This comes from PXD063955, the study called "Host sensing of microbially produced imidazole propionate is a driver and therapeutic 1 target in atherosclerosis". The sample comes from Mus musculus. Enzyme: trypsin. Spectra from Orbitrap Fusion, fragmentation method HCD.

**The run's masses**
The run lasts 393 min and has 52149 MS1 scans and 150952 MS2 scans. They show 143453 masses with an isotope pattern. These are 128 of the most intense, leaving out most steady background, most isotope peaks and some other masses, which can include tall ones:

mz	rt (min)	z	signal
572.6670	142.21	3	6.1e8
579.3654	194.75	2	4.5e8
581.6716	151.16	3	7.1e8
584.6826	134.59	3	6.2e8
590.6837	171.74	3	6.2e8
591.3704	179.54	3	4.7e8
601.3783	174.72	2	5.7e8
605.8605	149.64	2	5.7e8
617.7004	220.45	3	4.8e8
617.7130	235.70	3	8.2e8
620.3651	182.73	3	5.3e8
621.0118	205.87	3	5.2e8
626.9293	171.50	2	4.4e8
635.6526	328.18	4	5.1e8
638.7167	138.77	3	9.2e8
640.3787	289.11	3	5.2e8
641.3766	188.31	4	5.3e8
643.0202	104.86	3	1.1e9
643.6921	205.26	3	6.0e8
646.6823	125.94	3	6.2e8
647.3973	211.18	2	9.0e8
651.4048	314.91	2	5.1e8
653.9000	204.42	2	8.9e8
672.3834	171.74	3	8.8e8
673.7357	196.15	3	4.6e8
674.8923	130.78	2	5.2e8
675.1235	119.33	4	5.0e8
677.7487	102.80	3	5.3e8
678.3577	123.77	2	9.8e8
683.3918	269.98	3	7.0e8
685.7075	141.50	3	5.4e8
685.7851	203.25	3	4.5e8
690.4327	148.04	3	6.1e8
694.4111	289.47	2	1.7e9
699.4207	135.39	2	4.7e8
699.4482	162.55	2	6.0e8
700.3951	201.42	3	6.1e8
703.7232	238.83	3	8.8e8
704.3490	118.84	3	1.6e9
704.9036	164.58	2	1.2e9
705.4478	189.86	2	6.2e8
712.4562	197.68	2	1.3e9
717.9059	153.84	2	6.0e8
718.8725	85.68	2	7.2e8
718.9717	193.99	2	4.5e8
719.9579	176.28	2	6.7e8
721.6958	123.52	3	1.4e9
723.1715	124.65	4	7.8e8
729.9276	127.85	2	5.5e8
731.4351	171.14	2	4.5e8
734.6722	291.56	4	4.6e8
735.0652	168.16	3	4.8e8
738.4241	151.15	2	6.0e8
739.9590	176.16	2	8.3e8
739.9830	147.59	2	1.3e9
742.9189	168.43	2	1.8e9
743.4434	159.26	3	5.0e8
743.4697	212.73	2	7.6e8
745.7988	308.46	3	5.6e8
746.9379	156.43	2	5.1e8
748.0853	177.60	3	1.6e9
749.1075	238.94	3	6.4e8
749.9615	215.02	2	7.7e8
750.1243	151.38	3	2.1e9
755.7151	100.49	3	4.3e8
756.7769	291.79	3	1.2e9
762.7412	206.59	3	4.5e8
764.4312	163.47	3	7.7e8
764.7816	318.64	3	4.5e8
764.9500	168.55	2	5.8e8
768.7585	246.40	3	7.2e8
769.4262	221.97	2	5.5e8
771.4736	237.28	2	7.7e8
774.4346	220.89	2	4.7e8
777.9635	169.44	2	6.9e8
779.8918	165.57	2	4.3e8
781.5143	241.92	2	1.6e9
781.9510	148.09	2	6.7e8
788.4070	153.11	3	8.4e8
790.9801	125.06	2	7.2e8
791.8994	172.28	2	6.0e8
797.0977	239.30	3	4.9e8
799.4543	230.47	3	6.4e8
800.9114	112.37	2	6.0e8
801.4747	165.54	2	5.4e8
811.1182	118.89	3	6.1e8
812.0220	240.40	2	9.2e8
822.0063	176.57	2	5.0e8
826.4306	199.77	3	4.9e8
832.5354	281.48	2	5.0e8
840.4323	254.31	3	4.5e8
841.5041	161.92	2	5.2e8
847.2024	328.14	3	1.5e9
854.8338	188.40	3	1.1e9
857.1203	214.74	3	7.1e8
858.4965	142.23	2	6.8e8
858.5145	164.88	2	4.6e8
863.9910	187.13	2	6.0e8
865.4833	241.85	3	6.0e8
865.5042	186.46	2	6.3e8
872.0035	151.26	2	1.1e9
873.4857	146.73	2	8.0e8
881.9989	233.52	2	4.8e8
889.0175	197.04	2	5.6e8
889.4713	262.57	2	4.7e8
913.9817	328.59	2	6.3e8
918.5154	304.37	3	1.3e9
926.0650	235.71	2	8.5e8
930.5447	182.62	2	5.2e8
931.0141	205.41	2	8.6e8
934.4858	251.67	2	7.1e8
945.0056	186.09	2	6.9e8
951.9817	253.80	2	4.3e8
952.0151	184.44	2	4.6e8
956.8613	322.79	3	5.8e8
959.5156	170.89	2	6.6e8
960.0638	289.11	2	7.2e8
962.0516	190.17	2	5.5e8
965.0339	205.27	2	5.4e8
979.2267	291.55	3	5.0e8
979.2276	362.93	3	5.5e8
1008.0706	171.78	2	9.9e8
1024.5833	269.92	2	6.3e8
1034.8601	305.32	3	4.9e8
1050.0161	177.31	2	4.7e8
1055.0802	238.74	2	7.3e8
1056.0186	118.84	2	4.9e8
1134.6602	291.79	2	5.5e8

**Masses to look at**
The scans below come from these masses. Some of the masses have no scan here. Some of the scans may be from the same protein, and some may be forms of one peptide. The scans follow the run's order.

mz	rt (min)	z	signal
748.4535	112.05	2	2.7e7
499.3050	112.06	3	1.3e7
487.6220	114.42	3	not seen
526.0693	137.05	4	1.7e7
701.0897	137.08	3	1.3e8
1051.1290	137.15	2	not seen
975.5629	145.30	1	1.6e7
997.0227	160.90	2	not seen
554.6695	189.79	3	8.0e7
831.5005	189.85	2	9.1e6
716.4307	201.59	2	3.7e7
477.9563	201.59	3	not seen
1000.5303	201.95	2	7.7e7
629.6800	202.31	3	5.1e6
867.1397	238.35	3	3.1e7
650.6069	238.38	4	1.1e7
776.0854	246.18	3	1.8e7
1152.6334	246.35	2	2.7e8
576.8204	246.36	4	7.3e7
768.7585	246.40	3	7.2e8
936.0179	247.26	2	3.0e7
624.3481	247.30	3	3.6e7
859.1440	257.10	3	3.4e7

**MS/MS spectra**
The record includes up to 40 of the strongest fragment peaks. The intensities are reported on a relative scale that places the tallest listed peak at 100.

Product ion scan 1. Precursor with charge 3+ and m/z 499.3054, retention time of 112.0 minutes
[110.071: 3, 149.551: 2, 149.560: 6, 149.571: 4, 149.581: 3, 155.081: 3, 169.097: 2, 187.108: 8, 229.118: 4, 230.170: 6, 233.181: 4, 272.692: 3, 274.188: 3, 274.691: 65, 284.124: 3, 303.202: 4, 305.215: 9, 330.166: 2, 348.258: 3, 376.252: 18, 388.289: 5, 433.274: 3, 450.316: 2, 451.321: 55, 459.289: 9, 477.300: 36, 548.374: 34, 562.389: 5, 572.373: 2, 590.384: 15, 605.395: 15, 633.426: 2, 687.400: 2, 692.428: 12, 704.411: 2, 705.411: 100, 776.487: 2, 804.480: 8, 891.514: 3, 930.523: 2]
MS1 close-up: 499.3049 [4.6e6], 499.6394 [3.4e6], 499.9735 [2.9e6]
Assignments: 451.321: y1; 548.374: y2; 274.691: y2(2+); 605.395: y3; 303.202: y3(2+); 692.428: y4; 376.252: b1; 477.300: b2; 590.384: b3; 705.411: b4; 804.480: b5; 891.514: b6; 459.289: b2-H2O; 572.373: b3-H2O; 687.400: b4-H2O; 930.523: b7-H2O; 348.258: a1; 562.389: a3; 776.487: a5; 155.081: internal GP; 169.097: internal VS-H2O; 187.108: internal VS; 229.118: internal ID; 330.166: internal TID; 305.215: intact tag
Matches:
#1 [TMTpro]-ATIDVSGPK[TMTpro] (prob. 0.99)
Source protein: AHNAK nucleoprotein (Ahnak, E9Q616)

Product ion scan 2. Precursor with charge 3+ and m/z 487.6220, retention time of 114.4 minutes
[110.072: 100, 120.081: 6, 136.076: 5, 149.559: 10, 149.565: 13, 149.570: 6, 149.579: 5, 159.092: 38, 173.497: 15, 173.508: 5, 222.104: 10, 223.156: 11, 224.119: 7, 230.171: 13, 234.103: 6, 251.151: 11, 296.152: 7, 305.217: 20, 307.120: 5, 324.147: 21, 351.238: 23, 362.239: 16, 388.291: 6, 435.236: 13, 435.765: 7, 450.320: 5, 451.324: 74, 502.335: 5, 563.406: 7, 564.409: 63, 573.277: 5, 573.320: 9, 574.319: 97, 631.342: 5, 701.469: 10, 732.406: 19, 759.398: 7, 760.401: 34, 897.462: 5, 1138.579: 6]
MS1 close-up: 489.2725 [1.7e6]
Assignments: 451.324: y1; 564.409: y2; 701.469: y3; 351.238: y3(2+); 362.239: b1; 574.319: b3; 760.401: b4; 897.462: b5; 435.765: y4-NH3(2+); 732.406: a4; 223.156: internal HL-CO; 251.151: internal HL; 296.152: internal WH-CO; 324.147: internal WH; 110.072: immonium H; 159.092: immonium W; 305.217: intact tag
Matches:
#1 [TMTpro]-GPDWHLK[TMTpro] (prob. 0.99)
Source protein: AHNAK nucleoprotein (Ahnak, E9Q616)

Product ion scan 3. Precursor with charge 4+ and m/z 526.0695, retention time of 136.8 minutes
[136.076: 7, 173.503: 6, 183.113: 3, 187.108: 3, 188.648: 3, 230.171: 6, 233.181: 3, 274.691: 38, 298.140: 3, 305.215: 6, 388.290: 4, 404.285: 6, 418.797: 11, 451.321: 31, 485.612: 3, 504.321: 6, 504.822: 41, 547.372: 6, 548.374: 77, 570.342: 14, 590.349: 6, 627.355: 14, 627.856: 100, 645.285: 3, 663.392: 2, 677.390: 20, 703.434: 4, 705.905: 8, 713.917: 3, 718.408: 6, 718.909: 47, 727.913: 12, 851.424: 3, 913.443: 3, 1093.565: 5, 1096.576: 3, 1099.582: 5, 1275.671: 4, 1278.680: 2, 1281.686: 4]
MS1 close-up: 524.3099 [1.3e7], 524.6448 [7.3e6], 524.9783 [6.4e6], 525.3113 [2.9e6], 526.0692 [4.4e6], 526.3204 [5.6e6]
Assignments: 451.321: y1; 548.374: y2; 274.691: y2(2+); 404.285: b1; 418.797: b2(2+); 504.822: b4(2+); 570.342: b5(2+); 627.856: b6(2+); 677.390: b7(2+); 727.913: b8(2+); 718.909: b8-H2O(2+); 305.215: intact tag
Matches:
#1 [TMTpro]-VK[TMTpro]GDMDVTVPK[TMTpro] (prob. 0.99)
Source protein: AHNAK nucleoprotein (Ahnak, E9Q616)

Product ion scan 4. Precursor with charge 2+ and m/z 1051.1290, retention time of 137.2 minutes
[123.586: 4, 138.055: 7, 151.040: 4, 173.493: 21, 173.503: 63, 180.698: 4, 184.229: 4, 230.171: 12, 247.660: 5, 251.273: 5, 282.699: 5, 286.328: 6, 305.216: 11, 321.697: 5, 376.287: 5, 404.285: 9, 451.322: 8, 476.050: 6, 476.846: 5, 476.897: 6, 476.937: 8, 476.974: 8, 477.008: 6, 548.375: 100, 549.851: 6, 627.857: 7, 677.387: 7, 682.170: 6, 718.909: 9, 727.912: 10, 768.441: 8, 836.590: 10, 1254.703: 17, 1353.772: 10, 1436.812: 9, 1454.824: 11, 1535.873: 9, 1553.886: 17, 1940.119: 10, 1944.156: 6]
The same neutral mass as scan 3, at another charge and at about the same time. Shared peaks include that scan's b1, b6(2+), b7(2+), b8(2+), y1 and y2.
Assignments: 451.322: y1; 548.375: y2; 404.285: b1; 836.590: b2; 1254.703: b6; 627.857: b6(2+); 1353.772: b7; 677.387: b7(2+); 1454.824: b8; 727.912: b8(2+); 1553.886: b9; 1436.812: b8-H2O; 718.909: b8-H2O(2+); 1535.873: b9-H2O; 768.441: b9-H2O(2+); 376.287: a1; 305.216: intact tag
Matches:
#1 [TMTpro]-VK[TMTpro]GDMDVTVPK[TMTpro] (prob. 0.99)
Source protein: AHNAK nucleoprotein (Ahnak, E9Q616)

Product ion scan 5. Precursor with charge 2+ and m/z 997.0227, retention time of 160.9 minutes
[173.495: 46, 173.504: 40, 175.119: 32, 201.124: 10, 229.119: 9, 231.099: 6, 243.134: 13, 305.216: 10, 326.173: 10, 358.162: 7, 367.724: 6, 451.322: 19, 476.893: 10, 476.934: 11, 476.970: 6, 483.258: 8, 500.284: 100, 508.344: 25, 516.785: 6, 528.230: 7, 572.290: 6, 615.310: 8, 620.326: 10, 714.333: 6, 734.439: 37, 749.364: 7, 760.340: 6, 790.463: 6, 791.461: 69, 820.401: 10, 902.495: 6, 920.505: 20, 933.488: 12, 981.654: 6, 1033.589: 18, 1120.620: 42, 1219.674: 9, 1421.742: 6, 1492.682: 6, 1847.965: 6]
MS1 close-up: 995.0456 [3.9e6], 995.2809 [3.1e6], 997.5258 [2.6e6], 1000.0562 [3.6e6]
Assignments: 451.322: y1; 508.344: y2; 734.439: y4; 791.461: y5; 920.505: y6; 1033.589: y7; 1120.620: y8; 1421.742: y11; 229.119: b2; 572.290: b5; 902.495: y6-H2O; 201.124: a2; 231.099: internal ET; 243.134: internal IE; 358.162: internal DIE; 305.216: intact tag
Matches:
#1 LDIETSDVSLEGPEGK[TMTpro] (prob. 0.99)
Source protein: AHNAK nucleoprotein (Ahnak, E9Q616)

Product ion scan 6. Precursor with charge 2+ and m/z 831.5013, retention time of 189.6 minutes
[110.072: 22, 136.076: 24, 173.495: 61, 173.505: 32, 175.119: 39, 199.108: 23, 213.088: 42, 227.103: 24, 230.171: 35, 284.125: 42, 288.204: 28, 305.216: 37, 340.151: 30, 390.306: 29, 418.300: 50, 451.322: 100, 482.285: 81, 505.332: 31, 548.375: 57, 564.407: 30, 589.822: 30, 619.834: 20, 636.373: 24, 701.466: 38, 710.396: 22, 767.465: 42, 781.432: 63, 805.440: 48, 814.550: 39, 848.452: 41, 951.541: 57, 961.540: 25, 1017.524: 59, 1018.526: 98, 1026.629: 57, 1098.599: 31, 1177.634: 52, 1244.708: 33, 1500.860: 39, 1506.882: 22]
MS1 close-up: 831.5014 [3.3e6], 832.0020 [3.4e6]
Assignments: 451.322: y1; 564.407: y2; 701.466: y3; 814.550: y4; 1026.629: y6; 1244.708: y8; 418.300: b1; 505.332: b2; 636.373: b3; 848.452: b5; 961.540: b6; 1098.599: b7; 390.306: a1; 110.072: immonium H; 305.216: intact tag
Matches:
#1 [TMTpro]-ISMPDLHLK[TMTpro] (prob. 0.99)
Source protein: AHNAK nucleoprotein (Ahnak, E9Q616)

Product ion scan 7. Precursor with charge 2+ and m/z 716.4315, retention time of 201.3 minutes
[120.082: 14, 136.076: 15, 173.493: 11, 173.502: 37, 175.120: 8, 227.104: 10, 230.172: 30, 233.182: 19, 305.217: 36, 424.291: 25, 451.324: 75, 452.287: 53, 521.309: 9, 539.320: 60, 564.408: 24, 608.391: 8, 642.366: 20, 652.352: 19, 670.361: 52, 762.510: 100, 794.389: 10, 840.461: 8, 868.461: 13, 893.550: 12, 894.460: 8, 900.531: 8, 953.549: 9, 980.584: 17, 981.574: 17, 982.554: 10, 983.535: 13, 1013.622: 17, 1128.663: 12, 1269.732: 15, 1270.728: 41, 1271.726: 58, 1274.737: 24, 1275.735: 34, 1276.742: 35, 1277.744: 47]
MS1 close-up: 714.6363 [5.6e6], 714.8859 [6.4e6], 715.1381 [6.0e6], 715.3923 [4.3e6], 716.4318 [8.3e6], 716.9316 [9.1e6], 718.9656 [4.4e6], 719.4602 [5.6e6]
Assignments: 451.324: y1; 564.408: y2; 762.510: y4; 893.550: y5; 980.584: y6; 452.287: b1; 539.320: b2; 670.361: b3; 868.461: b5; 521.309: b2-H2O; 652.352: b3-H2O; 424.291: a1; 642.366: a3; 120.082: immonium F; 305.217: intact tag
Matches:
#1 [TMTpro]-FSMPTLK[TMTpro] (prob. 0.99)
Source protein: AHNAK nucleoprotein (Ahnak, E9Q616)

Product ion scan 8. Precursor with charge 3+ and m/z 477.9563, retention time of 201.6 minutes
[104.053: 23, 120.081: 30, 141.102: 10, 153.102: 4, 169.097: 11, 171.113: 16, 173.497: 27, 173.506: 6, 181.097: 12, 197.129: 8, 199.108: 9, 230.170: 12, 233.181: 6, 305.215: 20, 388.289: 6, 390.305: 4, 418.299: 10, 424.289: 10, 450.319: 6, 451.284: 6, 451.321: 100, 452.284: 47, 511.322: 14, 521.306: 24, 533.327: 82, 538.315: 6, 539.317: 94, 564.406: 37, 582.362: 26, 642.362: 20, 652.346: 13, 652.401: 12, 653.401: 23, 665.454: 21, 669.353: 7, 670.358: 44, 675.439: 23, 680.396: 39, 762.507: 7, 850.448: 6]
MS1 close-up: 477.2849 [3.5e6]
Same neutral mass as scan 7, in a different charge state and at about the same time. Recurring here: scan 7's b1, b2, b3, y1, y2 and y4.
Assignments: 451.321: y1; 564.406: y2; 665.454: y3; 762.507: y4; 452.284: b1; 539.317: b2; 670.358: b3; 521.306: b2-H2O; 652.346: b3-H2O; 850.448: b5-H2O; 424.289: a1; 511.322: a2; 642.362: a3; 171.113: internal PT-CO; 181.097: internal PT-H2O; 199.108: internal PT; 104.053: immonium M; 120.081: immonium F; 305.215: intact tag
Matches:
#1 [TMTpro]-FSMPTLK[TMTpro] (prob. 0.99)
Source protein: AHNAK nucleoprotein (Ahnak, E9Q616)

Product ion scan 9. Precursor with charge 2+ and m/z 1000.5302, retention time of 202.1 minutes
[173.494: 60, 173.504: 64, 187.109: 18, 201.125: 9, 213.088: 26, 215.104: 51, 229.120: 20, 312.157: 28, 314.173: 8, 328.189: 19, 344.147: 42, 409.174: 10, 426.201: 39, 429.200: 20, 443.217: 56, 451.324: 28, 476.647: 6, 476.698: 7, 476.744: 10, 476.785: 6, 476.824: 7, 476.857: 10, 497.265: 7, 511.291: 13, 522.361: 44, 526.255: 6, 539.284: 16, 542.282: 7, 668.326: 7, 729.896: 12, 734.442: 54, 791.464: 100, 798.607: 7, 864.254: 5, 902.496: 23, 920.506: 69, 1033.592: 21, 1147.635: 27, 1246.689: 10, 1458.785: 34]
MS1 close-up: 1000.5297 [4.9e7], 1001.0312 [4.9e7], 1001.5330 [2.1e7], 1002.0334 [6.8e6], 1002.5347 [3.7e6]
Assignments: 451.324: y1; 522.361: y2; 734.442: y4; 791.464: y5; 920.506: y6; 1033.592: y7; 1147.635: y8; 1458.785: y11; 729.896: y11(2+); 215.104: b2; 328.189: b3; 443.217: b4; 542.282: b5; 902.496: y6-H2O; 187.109: a2; 201.125: internal DI-CO; 213.088: internal PD; 229.120: internal DI; 312.157: internal DVP; 344.147: internal DID; 426.201: internal PDVN; 539.284: internal PDVNI; 668.326: internal PDVNIE
Matches:
#1 VDIDVPDVNIEGPDAK[TMTpro] (prob. 0.99)
Source protein: AHNAK nucleoprotein (Ahnak, E9Q616)

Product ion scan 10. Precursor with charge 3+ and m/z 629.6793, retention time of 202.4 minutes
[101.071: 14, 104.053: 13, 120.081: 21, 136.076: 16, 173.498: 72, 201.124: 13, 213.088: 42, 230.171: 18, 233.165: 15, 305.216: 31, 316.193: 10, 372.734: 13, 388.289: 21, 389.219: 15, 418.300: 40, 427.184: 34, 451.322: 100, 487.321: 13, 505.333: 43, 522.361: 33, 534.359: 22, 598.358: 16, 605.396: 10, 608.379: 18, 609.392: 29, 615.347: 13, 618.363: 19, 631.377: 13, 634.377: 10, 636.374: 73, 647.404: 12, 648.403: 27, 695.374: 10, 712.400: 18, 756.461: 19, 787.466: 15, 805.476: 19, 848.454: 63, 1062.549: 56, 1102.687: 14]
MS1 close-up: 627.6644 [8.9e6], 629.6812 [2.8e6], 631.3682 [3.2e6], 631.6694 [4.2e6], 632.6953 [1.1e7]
Assignments: 451.322: y1; 598.358: y2; 712.400: y3; 418.300: b1; 505.333: b2; 636.374: b3; 848.454: b5; 1062.549: b7; 534.359: y2-CH4SO; 648.403: y3-CH4SO; 695.374: y3-NH3; 487.321: b2-H2O; 618.363: b3-H2O; 608.379: a3; 213.088: internal PD; 427.184: internal PDVD; 104.053: immonium M; 305.216: intact tag
Matches:
#1 [TMTpro]-ISMPDVDLNM[Oxidation]K[TMTpro] (prob. 0.99)
Source protein: AHNAK nucleoprotein (Ahnak, E9Q616)

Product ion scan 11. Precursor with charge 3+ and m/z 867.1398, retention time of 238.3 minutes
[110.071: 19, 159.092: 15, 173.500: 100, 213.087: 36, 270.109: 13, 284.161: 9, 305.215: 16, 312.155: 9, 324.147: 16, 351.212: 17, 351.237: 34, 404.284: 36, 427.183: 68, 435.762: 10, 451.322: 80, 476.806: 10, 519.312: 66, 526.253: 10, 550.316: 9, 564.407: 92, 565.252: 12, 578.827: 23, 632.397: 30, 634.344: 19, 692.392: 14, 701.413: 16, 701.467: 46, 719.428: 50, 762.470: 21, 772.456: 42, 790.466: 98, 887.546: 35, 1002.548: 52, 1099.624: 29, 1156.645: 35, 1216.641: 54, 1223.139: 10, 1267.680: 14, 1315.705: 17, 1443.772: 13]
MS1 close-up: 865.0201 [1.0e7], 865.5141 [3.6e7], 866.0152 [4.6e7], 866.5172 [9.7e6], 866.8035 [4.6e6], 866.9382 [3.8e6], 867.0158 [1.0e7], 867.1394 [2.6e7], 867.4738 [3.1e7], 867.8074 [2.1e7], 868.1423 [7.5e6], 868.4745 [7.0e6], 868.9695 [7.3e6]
Compared with scan 2, this peptide measures about 1138.55 Da heavier. Recurring here: scan 2's y1, y2, y3 and y3(2+).
Assignments: 451.322: y1; 564.407: y2; 701.467: y3; 351.237: y3(2+); 887.546: y4; 1099.624: y6; 550.316: y6(2+); 1156.645: y7; 578.827: y7(2+); 692.392: y9(2+); 404.284: b1; 519.312: b2; 632.397: b3; 719.428: b4; 790.466: b5; 1002.548: b7; 1216.641: b9; 1315.705: b10; 1443.772: b11; 435.762: y4-NH3(2+); 1267.680: y8-NH3; 634.344: y8-NH3(2+); 701.413: b4-H2O; 772.456: b5-H2O; 762.470: a5; 213.087: internal PD; 270.109: internal GPD; 312.155: internal PDV; 324.147: internal WH; 427.183: internal PDVD; 526.253: internal PDVDV; 110.071: immonium H; 159.092: immonium W; 305.215: intact tag
Matches:
#1 [TMTpro]-VDISAPDVDVQGPDWHLK[TMTpro] (prob. 0.99)
Source protein: AHNAK nucleoprotein (Ahnak, E9Q616)

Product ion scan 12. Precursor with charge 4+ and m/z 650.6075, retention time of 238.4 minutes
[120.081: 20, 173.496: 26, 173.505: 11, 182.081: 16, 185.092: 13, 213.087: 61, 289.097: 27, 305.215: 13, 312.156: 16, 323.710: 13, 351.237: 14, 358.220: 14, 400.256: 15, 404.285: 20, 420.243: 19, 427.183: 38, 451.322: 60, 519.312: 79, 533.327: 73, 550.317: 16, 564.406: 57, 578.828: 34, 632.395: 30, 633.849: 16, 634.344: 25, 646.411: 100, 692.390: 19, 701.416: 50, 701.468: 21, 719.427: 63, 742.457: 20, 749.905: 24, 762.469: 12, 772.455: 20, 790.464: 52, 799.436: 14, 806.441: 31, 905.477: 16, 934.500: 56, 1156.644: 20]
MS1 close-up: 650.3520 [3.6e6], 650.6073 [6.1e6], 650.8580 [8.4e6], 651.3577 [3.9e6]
The same neutral mass as scan 11, at another charge and at about the same time. Recurring here: that scan's y1, y2, y3, y3(2+), y6(2+), y7, y7(2+) and y9(2+).
Assignments: 451.322: y1; 564.406: y2; 701.468: y3; 351.237: y3(2+); 550.317: y6(2+); 1156.644: y7; 578.828: y7(2+); 692.390: y9(2+); 749.905: y10(2+); 799.436: y11(2+); 905.477: y13(2+); 404.285: b1; 519.312: b2; 632.395: b3; 719.427: b4; 790.464: b5; 633.849: y8-H2O(2+); 634.344: y8-NH3(2+); 701.416: b4-H2O; 772.455: b5-H2O; 762.469: a5; 185.092: internal PD-CO; 213.087: internal PD; 312.156: internal PDV; 427.183: internal PDVD; 305.215: intact tag
Matches:
#1 [TMTpro]-VDISAPDVDVQGPDWHLK[TMTpro] (prob. 0.99)
Source protein: AHNAK nucleoprotein (Ahnak, E9Q616)

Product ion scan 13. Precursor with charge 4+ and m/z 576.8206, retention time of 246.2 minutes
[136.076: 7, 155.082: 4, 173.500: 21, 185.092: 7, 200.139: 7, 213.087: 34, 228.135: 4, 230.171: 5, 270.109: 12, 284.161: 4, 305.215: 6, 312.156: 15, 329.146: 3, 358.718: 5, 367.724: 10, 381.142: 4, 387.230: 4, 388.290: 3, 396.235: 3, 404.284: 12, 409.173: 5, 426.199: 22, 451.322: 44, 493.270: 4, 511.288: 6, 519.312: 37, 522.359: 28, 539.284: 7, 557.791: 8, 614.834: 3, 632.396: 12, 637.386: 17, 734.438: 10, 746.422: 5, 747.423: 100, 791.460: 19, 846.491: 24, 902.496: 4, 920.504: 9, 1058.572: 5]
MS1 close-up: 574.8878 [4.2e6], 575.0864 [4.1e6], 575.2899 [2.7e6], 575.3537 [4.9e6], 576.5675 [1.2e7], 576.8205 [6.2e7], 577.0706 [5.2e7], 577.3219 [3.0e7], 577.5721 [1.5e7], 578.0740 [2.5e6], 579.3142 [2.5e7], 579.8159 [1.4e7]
Against scan 9, the neutral mass is about 304.21 Da heavier. The peaks in common include scan 9's y1, y2, y4, y5 and y6. Moved by the same mass: that scan's b2 to 519.312, b3 to 632.396, b4 to 747.423, b5 to 846.491.
Assignments: 451.322: y1; 522.359: y2; 637.386: y3; 734.438: y4; 367.724: y4(2+); 791.460: y5; 396.235: y5(2+); 920.504: y6; 404.284: b1; 519.312: b2; 632.396: b3; 747.423: b4; 846.491: b5; 1058.572: b7; 358.718: y4-H2O(2+); 387.230: y5-H2O(2+); 902.496: y6-H2O; 155.082: internal GP; 185.092: internal PD-CO; 200.139: internal NI-CO; 213.087: internal PD; 228.135: internal NI; 270.109: internal GPD; 312.156: internal DVP; 329.146: internal DVN; 426.199: internal PDVN; 539.284: internal PDVNI; 305.215: intact tag
Matches:
#1 [TMTpro]-VDIDVPDVNIEGPDAK[TMTpro] (prob. 0.99)
Source protein: AHNAK nucleoprotein (Ahnak, E9Q616)

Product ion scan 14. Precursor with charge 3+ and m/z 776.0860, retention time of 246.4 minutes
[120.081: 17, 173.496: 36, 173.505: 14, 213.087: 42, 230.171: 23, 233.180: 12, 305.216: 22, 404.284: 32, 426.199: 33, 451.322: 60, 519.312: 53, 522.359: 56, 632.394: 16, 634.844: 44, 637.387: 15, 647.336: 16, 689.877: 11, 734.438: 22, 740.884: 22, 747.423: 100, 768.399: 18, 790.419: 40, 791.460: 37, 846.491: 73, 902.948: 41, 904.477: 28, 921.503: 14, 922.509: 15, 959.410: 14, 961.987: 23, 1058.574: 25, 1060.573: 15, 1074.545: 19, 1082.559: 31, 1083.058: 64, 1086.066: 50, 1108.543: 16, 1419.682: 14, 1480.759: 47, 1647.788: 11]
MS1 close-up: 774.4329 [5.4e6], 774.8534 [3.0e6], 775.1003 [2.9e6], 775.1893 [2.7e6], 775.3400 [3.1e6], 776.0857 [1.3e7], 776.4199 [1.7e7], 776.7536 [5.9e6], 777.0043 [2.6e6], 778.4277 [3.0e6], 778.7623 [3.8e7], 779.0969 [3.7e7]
Relative to scan 13, the neutral mass is about 21.98 Da heavier. Shared peaks include scan 13's b4, b5, b7, y1, y2, y3, y4 and y5.
Assignments: 451.322: y1; 522.359: y2; 637.387: y3; 734.438: y4; 791.460: y5; 634.844: y9(2+); 1480.759: y11; 740.884: y11(2+); 790.419: y12(2+); 904.477: y14(2+); 961.987: y15(2+); 404.284: b1; 519.312: b2; 632.394: b3; 747.423: b4; 846.491: b5; 1058.574: b7; 213.087: internal PD; 426.199: internal PDVN; 305.216: intact tag
Matches:
#1 [TMTpro]-VDIDVPDVNIEGPDAK[TMTpro] with a sodium ion in place of a proton (+21.982 Da); the site is not settled (prob. 0.90)
Source protein: AHNAK nucleoprotein (Ahnak, E9Q616)

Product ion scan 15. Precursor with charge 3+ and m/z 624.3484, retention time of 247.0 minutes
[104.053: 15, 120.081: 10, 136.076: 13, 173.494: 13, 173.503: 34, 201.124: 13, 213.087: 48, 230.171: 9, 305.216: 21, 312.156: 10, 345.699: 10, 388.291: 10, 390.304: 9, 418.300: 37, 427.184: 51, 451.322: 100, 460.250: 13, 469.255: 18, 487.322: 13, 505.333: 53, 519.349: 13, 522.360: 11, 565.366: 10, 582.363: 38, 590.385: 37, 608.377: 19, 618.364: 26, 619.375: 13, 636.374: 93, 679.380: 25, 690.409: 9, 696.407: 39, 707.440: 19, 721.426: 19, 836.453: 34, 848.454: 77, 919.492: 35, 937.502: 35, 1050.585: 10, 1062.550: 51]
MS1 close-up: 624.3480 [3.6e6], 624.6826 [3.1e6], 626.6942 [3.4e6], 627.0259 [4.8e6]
Relative to scan 10, this peptide measures about 15.99 Da lighter. Shared peaks include scan 10's b1, b2, b3, b5, b7 and y1. Shifted by that mass: scan 10's y2 to 582.363, y3 to 696.407.
Assignments: 451.322: y1; 582.363: y2; 696.407: y3; 418.300: b1; 505.333: b2; 636.374: b3; 848.454: b5; 1062.550: b7; 679.380: y3-NH3; 487.322: b2-H2O; 618.364: b3-H2O; 390.304: a1; 608.377: a3; 213.087: internal PD; 312.156: internal PDV; 427.184: internal PDVD; 104.053: immonium M; 305.216: intact tag
Matches:
#1 [TMTpro]-ISMPDVDLNMK[TMTpro] (prob. 0.99)
Source protein: AHNAK nucleoprotein (Ahnak, E9Q616)

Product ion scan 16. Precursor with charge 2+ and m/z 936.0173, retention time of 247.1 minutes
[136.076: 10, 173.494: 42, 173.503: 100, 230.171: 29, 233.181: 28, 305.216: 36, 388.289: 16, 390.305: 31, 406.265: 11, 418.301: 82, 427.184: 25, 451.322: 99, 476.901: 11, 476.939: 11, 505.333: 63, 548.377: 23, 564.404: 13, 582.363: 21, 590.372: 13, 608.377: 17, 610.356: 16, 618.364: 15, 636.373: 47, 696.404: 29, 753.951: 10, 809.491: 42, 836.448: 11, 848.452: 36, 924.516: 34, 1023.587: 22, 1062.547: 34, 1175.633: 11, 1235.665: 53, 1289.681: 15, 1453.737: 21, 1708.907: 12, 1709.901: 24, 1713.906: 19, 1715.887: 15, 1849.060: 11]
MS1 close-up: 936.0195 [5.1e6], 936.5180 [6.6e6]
The same neutral mass as scan 15, at another charge and at about the same time. Recurring here: that scan's b1, b2, b3, b5, b7, y1, y2 and y3.
Assignments: 451.322: y1; 582.363: y2; 696.404: y3; 809.491: y4; 924.516: y5; 1023.587: y6; 1235.665: y8; 1453.737: y10; 418.301: b1; 505.333: b2; 636.373: b3; 848.452: b5; 1062.547: b7; 1175.633: b8; 1289.681: b9; 618.364: b3-H2O; 390.305: a1; 608.377: a3; 427.184: internal PDVD; 305.216: intact tag
Matches:
#1 [TMTpro]-ISMPDVDLNMK[TMTpro] (prob. 0.99)
Source protein: AHNAK nucleoprotein (Ahnak, E9Q616)

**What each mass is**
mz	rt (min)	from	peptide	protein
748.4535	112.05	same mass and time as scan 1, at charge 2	[TMTpro]-ATIDVSGPK[TMTpro]	Ahnak
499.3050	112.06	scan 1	[TMTpro]-ATIDVSGPK[TMTpro]	Ahnak
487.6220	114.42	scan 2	[TMTpro]-GPDWHLK[TMTpro]	Ahnak
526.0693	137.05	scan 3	[TMTpro]-VK[TMTpro]GDMDVTVPK[TMTpro]	Ahnak
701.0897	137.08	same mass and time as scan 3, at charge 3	[TMTpro]-VK[TMTpro]GDMDVTVPK[TMTpro]	Ahnak
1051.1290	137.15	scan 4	[TMTpro]-VK[TMTpro]GDMDVTVPK[TMTpro]	Ahnak
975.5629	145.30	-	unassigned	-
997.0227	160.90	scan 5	LDIETSDVSLEGPEGK[TMTpro]	Ahnak
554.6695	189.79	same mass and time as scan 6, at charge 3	[TMTpro]-ISMPDLHLK[TMTpro]	Ahnak
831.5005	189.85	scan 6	[TMTpro]-ISMPDLHLK[TMTpro]	Ahnak
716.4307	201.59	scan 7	[TMTpro]-FSMPTLK[TMTpro]	Ahnak
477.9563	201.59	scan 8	[TMTpro]-FSMPTLK[TMTpro]	Ahnak
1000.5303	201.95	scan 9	VDIDVPDVNIEGPDAK[TMTpro]	Ahnak
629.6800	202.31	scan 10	[TMTpro]-ISMPDVDLNM[Oxidation]K[TMTpro]	Ahnak
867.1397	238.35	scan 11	[TMTpro]-VDISAPDVDVQGPDWHLK[TMTpro]	Ahnak
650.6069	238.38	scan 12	[TMTpro]-VDISAPDVDVQGPDWHLK[TMTpro]	Ahnak
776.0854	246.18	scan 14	[TMTpro]-VDIDVPDVNIEGPDAK[TMTpro] with a sodium ion in place of a proton (+21.982 Da) (unlocalised)	Ahnak
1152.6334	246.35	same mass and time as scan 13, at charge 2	[TMTpro]-VDIDVPDVNIEGPDAK[TMTpro]	Ahnak
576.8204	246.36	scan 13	[TMTpro]-VDIDVPDVNIEGPDAK[TMTpro]	Ahnak
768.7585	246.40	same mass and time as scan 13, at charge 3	[TMTpro]-VDIDVPDVNIEGPDAK[TMTpro]	Ahnak
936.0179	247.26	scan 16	[TMTpro]-ISMPDVDLNMK[TMTpro]	Ahnak
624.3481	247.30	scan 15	[TMTpro]-ISMPDVDLNMK[TMTpro]	Ahnak
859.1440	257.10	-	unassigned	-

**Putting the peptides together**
- Scans 1, 2, 3, 4, 5, 6, 7, 8, 9, 10, 11, 12, 13, 14, 15 and 16: 9 peptides of AHNAK nucleoprotein (Ahnak, E9Q616). These scans cover residues 1133-1139, 1152-1176, 1194-1204, 1208-1218, 1235-1252, 1287-1302 and 1320-1328 of its 5656 residues.